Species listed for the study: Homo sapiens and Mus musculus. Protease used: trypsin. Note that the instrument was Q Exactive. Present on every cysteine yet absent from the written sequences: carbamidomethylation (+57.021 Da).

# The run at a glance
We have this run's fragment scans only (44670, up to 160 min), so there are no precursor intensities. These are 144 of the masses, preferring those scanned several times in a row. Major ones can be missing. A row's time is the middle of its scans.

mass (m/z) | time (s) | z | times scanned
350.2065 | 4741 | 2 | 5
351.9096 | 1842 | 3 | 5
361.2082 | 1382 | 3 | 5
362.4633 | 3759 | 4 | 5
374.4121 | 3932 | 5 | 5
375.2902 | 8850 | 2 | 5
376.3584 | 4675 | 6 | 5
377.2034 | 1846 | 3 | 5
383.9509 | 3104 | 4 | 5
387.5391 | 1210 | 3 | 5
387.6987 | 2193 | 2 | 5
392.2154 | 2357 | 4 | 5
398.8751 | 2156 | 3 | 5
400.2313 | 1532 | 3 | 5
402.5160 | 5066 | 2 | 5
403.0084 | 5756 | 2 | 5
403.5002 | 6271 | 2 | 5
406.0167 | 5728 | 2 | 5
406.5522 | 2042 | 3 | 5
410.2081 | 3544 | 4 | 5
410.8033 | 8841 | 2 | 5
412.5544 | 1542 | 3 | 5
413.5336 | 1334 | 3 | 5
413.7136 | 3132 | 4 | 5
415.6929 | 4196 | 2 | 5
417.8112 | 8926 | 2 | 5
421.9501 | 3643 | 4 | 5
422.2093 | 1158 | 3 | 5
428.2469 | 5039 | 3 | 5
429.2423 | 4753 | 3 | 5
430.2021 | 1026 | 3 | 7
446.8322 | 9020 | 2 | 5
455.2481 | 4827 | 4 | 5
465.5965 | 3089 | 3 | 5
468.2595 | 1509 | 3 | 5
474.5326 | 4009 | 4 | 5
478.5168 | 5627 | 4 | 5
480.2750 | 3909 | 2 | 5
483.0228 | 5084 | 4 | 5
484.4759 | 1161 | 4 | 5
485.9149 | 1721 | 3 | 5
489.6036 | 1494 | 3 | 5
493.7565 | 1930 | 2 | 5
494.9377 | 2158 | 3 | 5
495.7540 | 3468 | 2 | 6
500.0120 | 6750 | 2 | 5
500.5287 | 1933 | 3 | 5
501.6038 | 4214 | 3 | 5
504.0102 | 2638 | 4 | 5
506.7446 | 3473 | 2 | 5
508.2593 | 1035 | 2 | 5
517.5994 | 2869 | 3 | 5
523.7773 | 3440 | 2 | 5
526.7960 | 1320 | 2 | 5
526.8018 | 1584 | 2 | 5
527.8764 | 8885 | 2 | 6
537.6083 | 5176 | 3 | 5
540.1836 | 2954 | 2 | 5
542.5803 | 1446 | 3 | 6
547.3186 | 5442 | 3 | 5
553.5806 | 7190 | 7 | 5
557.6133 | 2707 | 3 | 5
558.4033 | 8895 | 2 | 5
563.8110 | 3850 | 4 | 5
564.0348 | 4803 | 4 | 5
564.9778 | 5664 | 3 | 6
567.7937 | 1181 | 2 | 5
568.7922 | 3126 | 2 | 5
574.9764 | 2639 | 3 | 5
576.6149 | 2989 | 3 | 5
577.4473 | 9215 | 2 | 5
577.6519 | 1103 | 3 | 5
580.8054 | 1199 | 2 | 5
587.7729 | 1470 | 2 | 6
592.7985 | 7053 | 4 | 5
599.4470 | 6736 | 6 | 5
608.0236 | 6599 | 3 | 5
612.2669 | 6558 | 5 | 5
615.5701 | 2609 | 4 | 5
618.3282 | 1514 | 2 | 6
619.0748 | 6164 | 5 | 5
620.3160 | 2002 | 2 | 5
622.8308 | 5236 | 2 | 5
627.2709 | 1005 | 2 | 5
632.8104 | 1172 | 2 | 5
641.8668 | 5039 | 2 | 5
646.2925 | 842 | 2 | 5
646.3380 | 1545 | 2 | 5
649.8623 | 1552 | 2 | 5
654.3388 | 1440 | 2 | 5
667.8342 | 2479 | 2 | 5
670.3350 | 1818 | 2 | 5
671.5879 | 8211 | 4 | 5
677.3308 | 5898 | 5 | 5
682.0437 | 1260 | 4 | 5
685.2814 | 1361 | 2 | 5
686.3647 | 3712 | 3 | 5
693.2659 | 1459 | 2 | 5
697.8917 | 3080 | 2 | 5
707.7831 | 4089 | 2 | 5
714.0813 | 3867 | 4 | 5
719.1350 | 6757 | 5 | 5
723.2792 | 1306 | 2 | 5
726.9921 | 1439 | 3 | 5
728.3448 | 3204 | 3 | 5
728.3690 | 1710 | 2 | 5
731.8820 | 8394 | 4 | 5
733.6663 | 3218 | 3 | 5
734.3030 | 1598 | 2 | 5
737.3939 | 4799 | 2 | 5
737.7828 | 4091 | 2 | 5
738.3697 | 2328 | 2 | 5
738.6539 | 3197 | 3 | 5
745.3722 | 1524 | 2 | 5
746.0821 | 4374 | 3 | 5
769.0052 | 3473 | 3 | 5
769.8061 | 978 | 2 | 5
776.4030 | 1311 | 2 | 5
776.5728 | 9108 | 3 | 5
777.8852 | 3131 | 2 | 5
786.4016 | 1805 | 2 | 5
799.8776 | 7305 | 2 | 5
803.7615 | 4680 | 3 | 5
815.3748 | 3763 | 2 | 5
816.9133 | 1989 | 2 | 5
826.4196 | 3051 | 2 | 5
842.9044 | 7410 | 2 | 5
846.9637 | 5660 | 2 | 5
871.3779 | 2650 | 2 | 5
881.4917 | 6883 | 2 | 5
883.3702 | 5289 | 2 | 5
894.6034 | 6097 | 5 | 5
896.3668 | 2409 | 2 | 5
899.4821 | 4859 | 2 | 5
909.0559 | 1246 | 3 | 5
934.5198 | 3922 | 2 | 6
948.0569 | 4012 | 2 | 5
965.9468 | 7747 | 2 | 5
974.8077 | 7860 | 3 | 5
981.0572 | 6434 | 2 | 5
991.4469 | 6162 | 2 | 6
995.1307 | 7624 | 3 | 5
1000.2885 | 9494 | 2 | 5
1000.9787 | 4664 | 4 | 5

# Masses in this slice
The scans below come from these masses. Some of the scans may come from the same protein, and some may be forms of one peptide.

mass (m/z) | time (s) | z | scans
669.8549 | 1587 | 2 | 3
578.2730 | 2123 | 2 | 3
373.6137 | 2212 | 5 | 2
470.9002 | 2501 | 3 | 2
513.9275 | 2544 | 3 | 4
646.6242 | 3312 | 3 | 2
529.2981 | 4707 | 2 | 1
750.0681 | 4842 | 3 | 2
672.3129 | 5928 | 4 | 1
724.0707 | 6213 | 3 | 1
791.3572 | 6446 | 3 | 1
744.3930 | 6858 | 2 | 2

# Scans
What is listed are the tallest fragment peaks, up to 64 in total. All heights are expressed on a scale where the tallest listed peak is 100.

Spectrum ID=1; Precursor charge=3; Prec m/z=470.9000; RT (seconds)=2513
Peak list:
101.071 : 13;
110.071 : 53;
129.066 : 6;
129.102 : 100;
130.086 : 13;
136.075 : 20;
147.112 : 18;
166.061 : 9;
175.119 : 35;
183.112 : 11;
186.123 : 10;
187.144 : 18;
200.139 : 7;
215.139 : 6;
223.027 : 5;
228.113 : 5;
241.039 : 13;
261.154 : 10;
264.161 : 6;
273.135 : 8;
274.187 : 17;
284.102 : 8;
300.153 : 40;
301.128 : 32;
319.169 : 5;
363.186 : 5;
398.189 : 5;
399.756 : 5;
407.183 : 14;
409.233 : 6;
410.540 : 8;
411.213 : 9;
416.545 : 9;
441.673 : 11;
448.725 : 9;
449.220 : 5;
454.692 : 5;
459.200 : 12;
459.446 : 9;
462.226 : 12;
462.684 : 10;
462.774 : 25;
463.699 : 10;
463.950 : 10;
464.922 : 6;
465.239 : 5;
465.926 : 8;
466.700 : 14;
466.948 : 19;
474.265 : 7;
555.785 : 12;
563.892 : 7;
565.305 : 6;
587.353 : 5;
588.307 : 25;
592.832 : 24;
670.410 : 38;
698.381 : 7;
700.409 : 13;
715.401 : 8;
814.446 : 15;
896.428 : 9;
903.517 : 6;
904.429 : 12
Best candidate: YHTINGHNAEVR
ID confidence: 99%
From: Heterogeneous nuclear ribonucleoproteins A2/B1 (HNRNPA2B1, P22626)
Labelled peaks: 110.071 -> H immonium | 136.075 -> Y immonium | 175.119 -> y1 | 273.135 -> a2 | 274.187 -> y2 | 300.153 -> int. AEV | 301.128 -> b2 | 363.186 -> y6^2 | 416.545 -> y11^3 | 474.265 -> y4 | 555.785 -> y10^2 | 588.307 -> y5 | 896.428 -> y8

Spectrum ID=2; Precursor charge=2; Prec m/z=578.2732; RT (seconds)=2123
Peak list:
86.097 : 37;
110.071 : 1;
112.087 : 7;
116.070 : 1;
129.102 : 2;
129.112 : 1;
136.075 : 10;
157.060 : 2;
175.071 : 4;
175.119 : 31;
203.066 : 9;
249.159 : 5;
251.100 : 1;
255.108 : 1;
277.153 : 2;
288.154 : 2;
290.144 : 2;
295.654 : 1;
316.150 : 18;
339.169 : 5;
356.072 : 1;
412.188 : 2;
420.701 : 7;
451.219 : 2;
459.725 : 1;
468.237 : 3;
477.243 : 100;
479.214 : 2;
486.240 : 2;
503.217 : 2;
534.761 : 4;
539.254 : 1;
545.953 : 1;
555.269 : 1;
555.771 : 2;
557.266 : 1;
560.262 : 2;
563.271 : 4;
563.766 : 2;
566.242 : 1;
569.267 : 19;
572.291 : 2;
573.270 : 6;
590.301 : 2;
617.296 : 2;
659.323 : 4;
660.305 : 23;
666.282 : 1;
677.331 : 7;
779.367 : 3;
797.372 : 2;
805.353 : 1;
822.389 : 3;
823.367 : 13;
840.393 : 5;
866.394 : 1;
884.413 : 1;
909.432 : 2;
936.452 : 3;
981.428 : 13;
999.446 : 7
Best candidate: SDLYSSGRDR
ID confidence: 99%
From: RNA-binding motif protein, X chromosome (RBMX, P38159) (or a close relative)
Labelled peaks: 86.097 -> L/I immonium | 112.087 -> R-NH3 immonium | 129.112 -> R immonium | 136.075 -> Y immonium | 175.071 -> a2 | 175.119 -> y1 | 203.066 -> b2 | 249.159 -> int. LY-CO | 251.100 -> int. YS | 277.153 -> int. LY | 288.154 -> a3 | 290.144 -> y2 | 295.654 -> y5^2 | 316.150 -> b3 | 339.169 -> y6^2 | 412.188 -> y7-NH3^2 | 420.701 -> y7^2 | 451.219 -> a4 | 468.237 -> y8-H2O^2 | 477.243 -> y8^2 | 479.214 -> b4 | 486.240 -> y4-NH3 | 534.761 -> y9^2 | 566.242 -> b5 | 569.267 -> parent-H2O^2 | 572.291 -> y5-H2O | 573.270 -> y5-NH3 | 590.301 -> y5 | 659.323 -> y6-H2O | 660.305 -> y6-NH3 | 677.331 -> y6 | 822.389 -> y7-H2O | 823.367 -> y7-NH3 | 840.393 -> y7 | 866.394 -> b8 | 936.452 -> y8-NH3 | 981.428 -> b9

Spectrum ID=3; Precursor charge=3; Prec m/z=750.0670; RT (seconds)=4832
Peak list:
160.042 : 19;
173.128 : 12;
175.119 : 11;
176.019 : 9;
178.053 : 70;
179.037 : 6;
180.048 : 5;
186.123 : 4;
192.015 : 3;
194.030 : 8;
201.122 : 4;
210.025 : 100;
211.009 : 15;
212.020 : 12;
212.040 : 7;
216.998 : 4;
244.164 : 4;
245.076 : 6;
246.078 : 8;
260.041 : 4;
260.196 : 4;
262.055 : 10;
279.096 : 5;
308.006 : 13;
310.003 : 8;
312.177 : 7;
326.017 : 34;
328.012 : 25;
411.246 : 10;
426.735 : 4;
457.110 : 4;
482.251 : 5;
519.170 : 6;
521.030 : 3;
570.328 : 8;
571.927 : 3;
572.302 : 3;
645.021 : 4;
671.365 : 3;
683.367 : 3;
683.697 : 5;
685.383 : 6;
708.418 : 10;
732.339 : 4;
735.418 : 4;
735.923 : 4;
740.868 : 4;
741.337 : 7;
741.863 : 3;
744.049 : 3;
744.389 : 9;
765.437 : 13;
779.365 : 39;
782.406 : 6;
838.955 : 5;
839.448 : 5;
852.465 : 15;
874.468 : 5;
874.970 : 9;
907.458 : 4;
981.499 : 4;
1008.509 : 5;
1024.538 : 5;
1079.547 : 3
Best candidate: SLDGKAIKVEQATKPSFESGR
ID confidence: 90%
From: RNA-binding motif protein, X chromosome (RBMX, P38159) (or a close relative)
Labelled peaks: 173.128 -> a2 | 175.119 -> y1 | 201.122 -> b2 | 572.302 -> b6 | 645.021 -> y18^3 | 671.365 -> b13^2 | 685.383 -> b7 | 735.418 -> b14^2 | 735.923 -> b14^2 M+1 | 744.389 -> parent-NH3^3 | 779.365 -> y7 | 782.406 -> y14^2 | 838.955 -> y15^2 | 874.468 -> y16^2 | 874.970 -> y16^2 M+1 | 907.458 -> y8 | 1008.509 -> y9 | 1024.538 -> y19^2 | 1079.547 -> y10

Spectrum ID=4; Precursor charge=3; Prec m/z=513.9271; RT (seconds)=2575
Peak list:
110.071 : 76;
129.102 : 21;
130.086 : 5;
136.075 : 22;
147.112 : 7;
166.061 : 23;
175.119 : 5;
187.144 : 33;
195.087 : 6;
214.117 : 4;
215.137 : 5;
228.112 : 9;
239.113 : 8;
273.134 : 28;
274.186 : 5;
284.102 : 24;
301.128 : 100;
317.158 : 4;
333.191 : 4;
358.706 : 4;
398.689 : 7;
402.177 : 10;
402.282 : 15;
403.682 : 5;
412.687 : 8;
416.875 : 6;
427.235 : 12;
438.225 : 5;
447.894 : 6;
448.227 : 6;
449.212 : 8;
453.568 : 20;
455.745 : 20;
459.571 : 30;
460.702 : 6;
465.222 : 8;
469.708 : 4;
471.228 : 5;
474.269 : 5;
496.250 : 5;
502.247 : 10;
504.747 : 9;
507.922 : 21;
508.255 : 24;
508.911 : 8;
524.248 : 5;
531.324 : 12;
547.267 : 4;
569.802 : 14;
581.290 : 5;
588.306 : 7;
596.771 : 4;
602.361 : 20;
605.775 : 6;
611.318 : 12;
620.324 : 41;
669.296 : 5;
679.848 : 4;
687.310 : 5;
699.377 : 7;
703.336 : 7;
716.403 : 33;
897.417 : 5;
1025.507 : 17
Relative to scan 1, the neutral mass is about 129.08 Da heavier. The peaks in common include scan 1's b2. Moved by the same mass, divided by the ion's charge: that scan's y8 to 1025.507 (y9 here), y10^2 to 620.324 (y11^2 here), y11^3 to 459.571 (y12^3 here).
Best candidate: YHTIN[Deamidated]GHNAEVRK
ID confidence: 99%
From: Heterogeneous nuclear ribonucleoproteins A2/B1 (HNRNPA2B1, P22626)
Labelled peaks: 110.071 -> H immonium | 129.102 -> y1-H2O | 130.086 -> y1-NH3 | 136.075 -> Y immonium | 147.112 -> y1 | 187.144 -> int. TI-CO | 195.087 -> int. GH | 215.137 -> int. TI | 239.113 -> int. HT | 273.134 -> a2 | 301.128 -> b2 | 358.706 -> y6^2 | 402.177 -> b3 | 402.282 -> y3 | 403.682 -> b7-H2O^2 | 412.687 -> b7^2 | 427.235 -> y7^2 | 455.745 -> y8^2 | 459.571 -> y12^3 | 460.702 -> b8-H2O^2 | 469.708 -> b8^2 | 504.747 -> y9-NH3^2 | 507.922 -> parent-H2O^3 | 508.255 -> parent-NH3^3 | 531.324 -> y4 | 569.802 -> y10^2 | 602.361 -> y5 | 611.318 -> y11-H2O^2 | 620.324 -> y11^2 | 669.296 -> b6-H2O | 679.848 -> y12-H2O^2 | 687.310 -> b6 | 699.377 -> y6-NH3 | 716.403 -> y6 | 1025.507 -> y9

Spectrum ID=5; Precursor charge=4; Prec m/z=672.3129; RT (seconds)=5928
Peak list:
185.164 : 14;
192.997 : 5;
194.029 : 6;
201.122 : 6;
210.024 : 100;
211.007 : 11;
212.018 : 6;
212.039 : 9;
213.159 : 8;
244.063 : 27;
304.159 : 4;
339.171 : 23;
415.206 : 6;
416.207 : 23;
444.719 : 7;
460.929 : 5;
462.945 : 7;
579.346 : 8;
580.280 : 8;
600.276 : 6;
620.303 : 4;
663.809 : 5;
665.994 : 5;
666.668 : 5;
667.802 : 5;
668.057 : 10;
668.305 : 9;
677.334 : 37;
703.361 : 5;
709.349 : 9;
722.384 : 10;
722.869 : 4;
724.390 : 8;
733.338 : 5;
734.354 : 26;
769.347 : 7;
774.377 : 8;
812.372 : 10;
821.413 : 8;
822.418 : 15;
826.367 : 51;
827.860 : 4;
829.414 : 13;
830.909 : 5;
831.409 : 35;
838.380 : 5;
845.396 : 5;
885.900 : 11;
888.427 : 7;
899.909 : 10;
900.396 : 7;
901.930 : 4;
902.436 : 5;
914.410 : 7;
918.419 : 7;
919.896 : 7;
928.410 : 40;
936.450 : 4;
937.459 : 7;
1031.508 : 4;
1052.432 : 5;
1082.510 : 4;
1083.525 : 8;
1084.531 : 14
Best candidate: SGRGGNFGFGDSR[Methyl]GGGGNFGPGPGSNFR
ID confidence: 35%
From: Heterogeneous nuclear ribonucleoproteins A2/B1 (HNRNPA2B1, P22626), if the peptide is right
Labelled peaks: 339.171 -> y6^2 | 415.206 -> b5 | 416.207 -> y8^2 | 444.719 -> y9^2 | 580.280 -> y5 | 600.276 -> b19^3 | 667.802 -> parent-H2O^4 | 668.057 -> parent-NH3^4 | 668.305 -> parent-NH3^4 M+1 | 677.334 -> y6 | 733.338 -> b8 | 734.354 -> y7 | 769.347 -> b17^2 | 774.377 -> y16^2 | 826.367 -> b18^2 | 831.409 -> y8 | 888.427 -> y9 | 899.909 -> b19^2 | 919.896 -> b20-NH3^2 | 928.410 -> b20^2 | 1082.510 -> b24^2

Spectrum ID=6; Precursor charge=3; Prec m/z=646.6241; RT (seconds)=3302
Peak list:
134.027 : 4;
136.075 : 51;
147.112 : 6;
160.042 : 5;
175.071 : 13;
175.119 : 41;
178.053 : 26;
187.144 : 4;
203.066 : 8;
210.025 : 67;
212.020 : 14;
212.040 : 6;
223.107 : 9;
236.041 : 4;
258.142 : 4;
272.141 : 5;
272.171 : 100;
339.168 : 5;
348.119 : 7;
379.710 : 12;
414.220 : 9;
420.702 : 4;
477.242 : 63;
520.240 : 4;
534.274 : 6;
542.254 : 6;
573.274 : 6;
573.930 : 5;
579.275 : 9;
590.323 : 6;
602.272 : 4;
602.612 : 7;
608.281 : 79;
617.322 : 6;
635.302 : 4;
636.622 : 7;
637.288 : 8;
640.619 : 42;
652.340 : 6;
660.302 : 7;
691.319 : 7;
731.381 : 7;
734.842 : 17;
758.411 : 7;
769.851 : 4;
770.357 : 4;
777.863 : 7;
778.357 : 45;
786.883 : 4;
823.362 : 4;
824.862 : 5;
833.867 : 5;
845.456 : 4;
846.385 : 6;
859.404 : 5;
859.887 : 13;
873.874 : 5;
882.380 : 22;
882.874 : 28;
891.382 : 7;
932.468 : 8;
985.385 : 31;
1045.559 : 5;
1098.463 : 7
Compared with scan 2, this peptide measures about 782.32 Da heavier. Recurring here: that scan's y1, y6^2, y7^2 and y8^2. Moved by the same mass: scan 2's b2 to 985.385 (b9 here), b3 to 1098.463 (b10 here).
Best candidate: DSYSSSRSDLYSSGRDR
ID confidence: 90%
From: RNA-binding motif protein, X chromosome (RBMX, P38159) (or a close relative)
Labelled peaks: 136.075 -> Y immonium | 175.071 -> a2 | 175.119 -> y1 | 203.066 -> b2 | 339.168 -> y6^2 | 348.119 -> b3-H2O | 420.702 -> y7^2 | 477.242 -> y8^2 | 573.274 -> y5-NH3 | 608.281 -> y16^3 | 640.619 -> parent-H2O^3 | 660.302 -> y6-NH3 | 691.319 -> y12-NH3^2 | 734.842 -> y13-NH3^2 | 777.863 -> y14-H2O^2 | 778.357 -> y14-NH3^2 | 823.362 -> y7-NH3 | 824.862 -> b15^2 | 859.404 -> y15-H2O^2 | 859.887 -> y15-NH3^2 | 873.874 -> b16-NH3^2 | 882.380 -> b16^2 | 882.874 -> b16^2 M+1 | 985.385 -> b9 | 1098.463 -> b10

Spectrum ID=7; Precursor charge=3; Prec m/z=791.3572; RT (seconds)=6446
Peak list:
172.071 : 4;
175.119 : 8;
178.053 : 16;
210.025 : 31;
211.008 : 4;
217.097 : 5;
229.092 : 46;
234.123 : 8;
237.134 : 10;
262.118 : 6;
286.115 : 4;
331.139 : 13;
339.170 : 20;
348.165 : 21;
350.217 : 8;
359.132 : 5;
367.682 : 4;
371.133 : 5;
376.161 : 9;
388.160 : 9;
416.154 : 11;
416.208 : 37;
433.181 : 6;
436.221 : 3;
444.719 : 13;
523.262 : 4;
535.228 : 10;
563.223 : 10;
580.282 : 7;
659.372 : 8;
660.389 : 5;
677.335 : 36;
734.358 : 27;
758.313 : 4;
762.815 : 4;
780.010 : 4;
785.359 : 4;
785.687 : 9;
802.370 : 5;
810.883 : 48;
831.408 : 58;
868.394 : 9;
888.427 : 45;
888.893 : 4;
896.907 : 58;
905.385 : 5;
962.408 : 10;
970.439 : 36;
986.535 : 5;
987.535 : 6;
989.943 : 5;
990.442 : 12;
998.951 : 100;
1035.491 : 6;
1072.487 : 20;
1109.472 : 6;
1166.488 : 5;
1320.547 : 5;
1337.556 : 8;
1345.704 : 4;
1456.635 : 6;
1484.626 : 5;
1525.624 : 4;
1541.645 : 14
Best candidate: GGNFGFGDSRGGGGNFGPGPGSNFR
ID confidence: 99%
From: Heterogeneous nuclear ribonucleoproteins A2/B1 (HNRNPA2B1, P22626)
Labelled peaks: 172.071 -> int. GN | 175.119 -> y1 | 229.092 -> b3 | 234.123 -> int. NF-CO | 262.118 -> int. NF | 286.115 -> int. GGGN | 339.170 -> y6^2 | 348.165 -> a4 | 359.132 -> b4-NH3 | 367.682 -> y7^2 | 376.161 -> b4 | 416.154 -> b5-NH3 | 416.208 -> y8^2 | 433.181 -> b5 | 444.719 -> y9^2 | 523.262 -> y4 | 563.223 -> b6-NH3 | 580.282 -> y5 | 677.335 -> y6 | 734.358 -> y7 | 762.815 -> b17-NH3^2 | 802.370 -> y17-NH3^2 | 810.883 -> y17^2 | 831.408 -> y8 | 868.394 -> y18^2 | 888.427 -> y9 | 970.439 -> y20^2 | 989.943 -> y21-H2O^2 | 990.442 -> y21-NH3^2 | 998.951 -> y21^2 | 1035.491 -> y10 | 1072.487 -> y22^2 | 1109.472 -> b12 | 1166.488 -> b13 | 1337.556 -> b15 | 1456.635 -> a16 | 1484.626 -> b16 | 1541.645 -> b17

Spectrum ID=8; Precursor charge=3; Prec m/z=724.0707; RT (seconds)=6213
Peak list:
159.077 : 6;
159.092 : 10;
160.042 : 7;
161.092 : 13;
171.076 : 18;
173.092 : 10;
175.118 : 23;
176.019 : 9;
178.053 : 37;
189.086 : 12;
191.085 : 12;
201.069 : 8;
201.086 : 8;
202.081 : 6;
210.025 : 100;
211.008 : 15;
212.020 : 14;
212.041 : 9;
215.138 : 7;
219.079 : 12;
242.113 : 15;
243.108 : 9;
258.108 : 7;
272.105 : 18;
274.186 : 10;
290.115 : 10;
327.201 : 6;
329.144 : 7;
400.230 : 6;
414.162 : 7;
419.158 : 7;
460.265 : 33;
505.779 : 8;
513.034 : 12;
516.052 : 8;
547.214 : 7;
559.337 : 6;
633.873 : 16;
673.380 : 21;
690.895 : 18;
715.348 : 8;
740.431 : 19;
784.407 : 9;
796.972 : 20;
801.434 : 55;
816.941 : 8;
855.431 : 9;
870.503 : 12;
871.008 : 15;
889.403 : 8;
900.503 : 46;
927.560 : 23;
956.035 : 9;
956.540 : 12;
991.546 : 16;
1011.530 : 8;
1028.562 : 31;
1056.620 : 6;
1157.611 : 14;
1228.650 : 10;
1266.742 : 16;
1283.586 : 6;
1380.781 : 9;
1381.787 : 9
Best candidate: STAGNFLVNPLEPKNAEKLK
ID confidence: 90%
From: SRSF protein kinase 1 (SRPK1, Q96SB4)
Labelled peaks: 161.092 -> a2 | 171.076 -> b2-H2O | 189.086 -> b2 | 242.113 -> b3-H2O | 243.108 -> int. AGN | 327.201 -> int. LVN | 414.162 -> b5-NH3 | 633.873 -> y11^2 | 690.895 -> y12^2 | 740.431 -> y13^2 | 796.972 -> y14^2 | 870.503 -> y15^2 | 871.008 -> y15^2 M+1 | 927.560 -> y8 | 956.035 -> y17^2 | 956.540 -> y17^2 M+1 | 991.546 -> y18^2 | 1266.742 -> y11 | 1380.781 -> y12 | 1381.787 -> y12 M+1

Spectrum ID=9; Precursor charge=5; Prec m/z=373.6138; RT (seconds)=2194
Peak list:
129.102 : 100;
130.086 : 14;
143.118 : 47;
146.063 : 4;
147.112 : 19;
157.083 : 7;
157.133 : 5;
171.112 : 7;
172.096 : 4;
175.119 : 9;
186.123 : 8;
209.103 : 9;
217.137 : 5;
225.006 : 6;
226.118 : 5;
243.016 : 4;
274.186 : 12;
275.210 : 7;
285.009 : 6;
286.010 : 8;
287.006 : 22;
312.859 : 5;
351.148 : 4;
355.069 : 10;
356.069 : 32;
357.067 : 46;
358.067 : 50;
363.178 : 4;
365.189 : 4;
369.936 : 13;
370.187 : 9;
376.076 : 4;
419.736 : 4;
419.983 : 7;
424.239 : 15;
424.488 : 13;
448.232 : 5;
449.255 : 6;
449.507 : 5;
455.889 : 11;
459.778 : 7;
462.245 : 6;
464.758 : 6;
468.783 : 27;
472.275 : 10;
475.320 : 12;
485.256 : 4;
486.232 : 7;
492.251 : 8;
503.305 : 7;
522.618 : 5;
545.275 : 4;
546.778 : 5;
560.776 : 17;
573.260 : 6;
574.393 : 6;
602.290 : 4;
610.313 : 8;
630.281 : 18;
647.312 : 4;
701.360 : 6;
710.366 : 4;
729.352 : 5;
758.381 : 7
Best candidate: AVAREESGKPGAHVTVKK
ID confidence: 90%
From: Heterogeneous nuclear ribonucleoproteins A2/B1 (HNRNPA2B1, P22626)
Labelled peaks: 129.102 -> y1-H2O | 130.086 -> y1-NH3 | 143.118 -> a2 | 147.112 -> y1 | 171.112 -> b2 | 226.118 -> int. PGA | 275.210 -> y2 | 312.859 -> y9^3 | 363.178 -> b7-H2O^2 | 459.778 -> y9-H2O^2 | 462.245 -> int. PGAHV | 468.783 -> y9^2 | 475.320 -> y4 | 486.232 -> int. AREE | 574.393 -> y5

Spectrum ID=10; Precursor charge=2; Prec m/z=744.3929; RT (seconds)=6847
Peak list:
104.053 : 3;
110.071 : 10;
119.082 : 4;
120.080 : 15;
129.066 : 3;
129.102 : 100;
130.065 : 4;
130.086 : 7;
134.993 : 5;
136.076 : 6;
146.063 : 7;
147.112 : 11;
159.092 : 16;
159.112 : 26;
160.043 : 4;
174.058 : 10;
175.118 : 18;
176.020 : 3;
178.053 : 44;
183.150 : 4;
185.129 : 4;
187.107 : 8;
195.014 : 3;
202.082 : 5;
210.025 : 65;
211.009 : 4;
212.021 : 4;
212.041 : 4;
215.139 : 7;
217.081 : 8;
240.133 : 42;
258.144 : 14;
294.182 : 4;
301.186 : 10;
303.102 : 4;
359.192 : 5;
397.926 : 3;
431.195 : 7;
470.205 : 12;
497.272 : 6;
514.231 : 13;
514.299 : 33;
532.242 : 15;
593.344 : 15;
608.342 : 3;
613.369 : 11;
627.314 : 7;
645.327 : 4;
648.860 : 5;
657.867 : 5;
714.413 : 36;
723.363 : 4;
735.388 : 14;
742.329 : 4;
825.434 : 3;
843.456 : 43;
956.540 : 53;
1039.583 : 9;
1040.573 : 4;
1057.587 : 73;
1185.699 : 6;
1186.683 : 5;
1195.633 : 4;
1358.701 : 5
Best candidate: [Acetyl]-MEKTLETVPLER
ID confidence: 99%
From: Heterogeneous nuclear ribonucleoproteins A2/B1 (HNRNPA2B1, P22626)
Labelled peaks: 104.053 -> M immonium | 146.063 -> a1 | 174.058 -> b1 | 175.118 -> y1 | 215.139 -> int. TL | 240.133 -> int. EK-H2O | 258.144 -> int. EK | 303.102 -> b2 | 359.192 -> int. EKT | 431.195 -> b3 | 497.272 -> y4-NH3 | 514.231 -> b4-H2O | 514.299 -> y4 | 532.242 -> b4 | 593.344 -> y10^2 | 613.369 -> y5 | 627.314 -> b5-H2O | 645.327 -> b5 | 648.860 -> y11-H2O^2 | 657.867 -> y11^2 | 714.413 -> y6 | 735.388 -> parent-H2O^2 | 843.456 -> y7 | 956.540 -> y8 | 1039.583 -> y9-H2O | 1057.587 -> y9

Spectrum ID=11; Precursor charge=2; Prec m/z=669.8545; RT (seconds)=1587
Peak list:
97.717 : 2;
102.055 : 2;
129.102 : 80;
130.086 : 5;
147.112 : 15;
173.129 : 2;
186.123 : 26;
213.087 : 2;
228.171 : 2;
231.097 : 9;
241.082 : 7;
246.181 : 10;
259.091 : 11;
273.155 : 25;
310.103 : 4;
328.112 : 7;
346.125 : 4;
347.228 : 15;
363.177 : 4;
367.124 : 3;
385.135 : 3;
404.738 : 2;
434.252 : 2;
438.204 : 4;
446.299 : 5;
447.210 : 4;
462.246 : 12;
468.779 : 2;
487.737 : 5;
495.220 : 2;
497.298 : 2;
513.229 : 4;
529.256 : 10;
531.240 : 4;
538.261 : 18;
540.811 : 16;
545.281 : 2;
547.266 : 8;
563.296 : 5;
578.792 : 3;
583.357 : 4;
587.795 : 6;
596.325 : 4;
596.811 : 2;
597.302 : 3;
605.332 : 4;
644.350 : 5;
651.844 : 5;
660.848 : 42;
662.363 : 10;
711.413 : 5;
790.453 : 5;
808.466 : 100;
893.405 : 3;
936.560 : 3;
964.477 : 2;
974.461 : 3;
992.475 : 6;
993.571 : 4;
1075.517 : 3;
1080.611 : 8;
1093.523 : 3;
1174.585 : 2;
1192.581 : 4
Best candidate: EESGKPGAHVTVK
ID confidence: 99%
From: Heterogeneous nuclear ribonucleoproteins A2/B1 (HNRNPA2B1, P22626)
Labelled peaks: 102.055 -> a1 | 129.102 -> y1-H2O | 130.086 -> y1-NH3 | 147.112 -> y1 | 186.123 -> int. GK | 228.171 -> y2-H2O | 231.097 -> a2 | 241.082 -> b2-H2O | 246.181 -> y2 | 259.091 -> b2 | 273.155 -> int. SGK | 328.112 -> b3-H2O | 346.125 -> b3 | 347.228 -> y3 | 363.177 -> int. PGAH | 385.135 -> b4-H2O | 404.738 -> y8^2 | 438.204 -> b9-H2O^2 | 446.299 -> y4 | 447.210 -> b9^2 | 462.246 -> int. PGAHV | 468.779 -> y9^2 | 487.737 -> b10-H2O^2 | 497.298 -> y10^2 | 513.229 -> b5-H2O | 531.240 -> b5 | 538.261 -> b11-H2O^2 | 540.811 -> y11^2 | 547.266 -> b11^2 | 563.296 -> int. PGAHVT | 583.357 -> y5 | 587.795 -> b12-H2O^2 | 596.325 -> y12-H2O^2 | 605.332 -> y12^2 | 660.848 -> parent-H2O^2 | 711.413 -> y7 | 790.453 -> y8-H2O | 808.466 -> y8 | 893.405 -> b9 | 936.560 -> y9 | 964.477 -> a10 | 974.461 -> b10-H2O | 992.475 -> b10 | 993.571 -> y10 | 1075.517 -> b11-H2O | 1080.611 -> y11 | 1093.523 -> b11 | 1174.585 -> b12-H2O | 1192.581 -> b12

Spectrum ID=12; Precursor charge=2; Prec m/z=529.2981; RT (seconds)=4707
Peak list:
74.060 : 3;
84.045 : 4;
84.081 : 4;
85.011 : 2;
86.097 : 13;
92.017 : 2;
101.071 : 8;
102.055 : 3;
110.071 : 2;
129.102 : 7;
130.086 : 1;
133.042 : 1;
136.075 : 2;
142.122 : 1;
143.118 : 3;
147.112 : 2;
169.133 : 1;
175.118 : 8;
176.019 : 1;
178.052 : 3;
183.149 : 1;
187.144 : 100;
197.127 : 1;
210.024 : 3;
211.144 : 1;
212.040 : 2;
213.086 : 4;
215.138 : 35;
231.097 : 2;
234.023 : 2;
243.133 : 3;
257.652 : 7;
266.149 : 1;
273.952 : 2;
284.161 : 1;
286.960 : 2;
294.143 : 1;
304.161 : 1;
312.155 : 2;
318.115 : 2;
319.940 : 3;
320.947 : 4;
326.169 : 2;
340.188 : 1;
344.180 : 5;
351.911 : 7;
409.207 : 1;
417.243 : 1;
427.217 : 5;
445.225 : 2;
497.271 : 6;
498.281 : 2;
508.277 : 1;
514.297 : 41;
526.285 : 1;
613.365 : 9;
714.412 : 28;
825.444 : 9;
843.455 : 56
Relative to scan 10, this peptide measures about 430.19 Da lighter. The peaks in common include that scan's y1, y4, y5, y6 and y7. Shifted by that mass: that scan's b5 to 215.138 (b2 here).
Best candidate: TLETVPLER
ID confidence: 99%
From: Heterogeneous nuclear ribonucleoproteins A2/B1 (HNRNPA2B1, P22626)
Labelled peaks: 74.060 -> a1 | 84.045 -> E-H2O immonium | 86.097 -> L/I immonium | 102.055 -> E immonium | 175.118 -> y1 | 183.149 -> int. PL-CO | 187.144 -> a2 | 197.127 -> b2-H2O | 211.144 -> int. PL | 213.086 -> int. ET-H2O | 215.138 -> b2 | 231.097 -> int. ET | 243.133 -> int. LE | 257.652 -> y4^2 | 304.161 -> y2 | 326.169 -> b3-H2O | 340.188 -> int. PLE | 344.180 -> b3 | 417.243 -> y3 | 427.217 -> b4-H2O | 445.225 -> b4 | 497.271 -> y4-NH3 | 514.297 -> y4 | 526.285 -> b5-H2O | 613.365 -> y5 | 714.412 -> y6 | 825.444 -> y7-H2O | 843.455 -> y7

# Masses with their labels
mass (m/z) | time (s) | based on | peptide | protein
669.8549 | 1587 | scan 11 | EESGKPGAHVTVK | HNRNPA2B1
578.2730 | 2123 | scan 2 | SDLYSSGRDR | RBMX (or a close relative)
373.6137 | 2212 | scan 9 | AVAREESGKPGAHVTVKK | HNRNPA2B1
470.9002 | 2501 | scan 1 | YHTINGHNAEVR | HNRNPA2B1
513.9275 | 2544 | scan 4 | YHTIN[Deamidated]GHNAEVRK | HNRNPA2B1
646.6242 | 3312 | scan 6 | DSYSSSRSDLYSSGRDR | RBMX (or a close relative)
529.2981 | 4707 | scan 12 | TLETVPLER | HNRNPA2B1
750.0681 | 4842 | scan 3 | SLDGKAIKVEQATKPSFESGR | RBMX (or a close relative)
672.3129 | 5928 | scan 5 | SGRGGNFGFGDSR[Methyl]GGGGNFGPGPGSNFR (only a guess) | HNRNPA2B1, if the peptide is right
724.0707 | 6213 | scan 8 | STAGNFLVNPLEPKNAEKLK | SRPK1
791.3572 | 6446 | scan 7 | GGNFGFGDSRGGGGNFGPGPGSNFR | HNRNPA2B1
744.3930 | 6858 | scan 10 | [Acetyl]-MEKTLETVPLER | HNRNPA2B1

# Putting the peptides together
- Scans 1, 4, 7, 9, 10, 11 and 12: 7 peptides of Heterogeneous nuclear ribonucleoproteins A2/B1 (HNRNPA2B1, P22626). These scans cover residues 1-12, 96-113, 174-186 and 204-228 of its 353 residues. Scan 5 may belong here too.
- Scans 2, 3 and 6: 3 peptides of RNA-binding motif protein, X chromosome (RBMX, P38159). These scans cover residues 73-93 and 325-341 of its 391 residues. Each could also come from a close relative.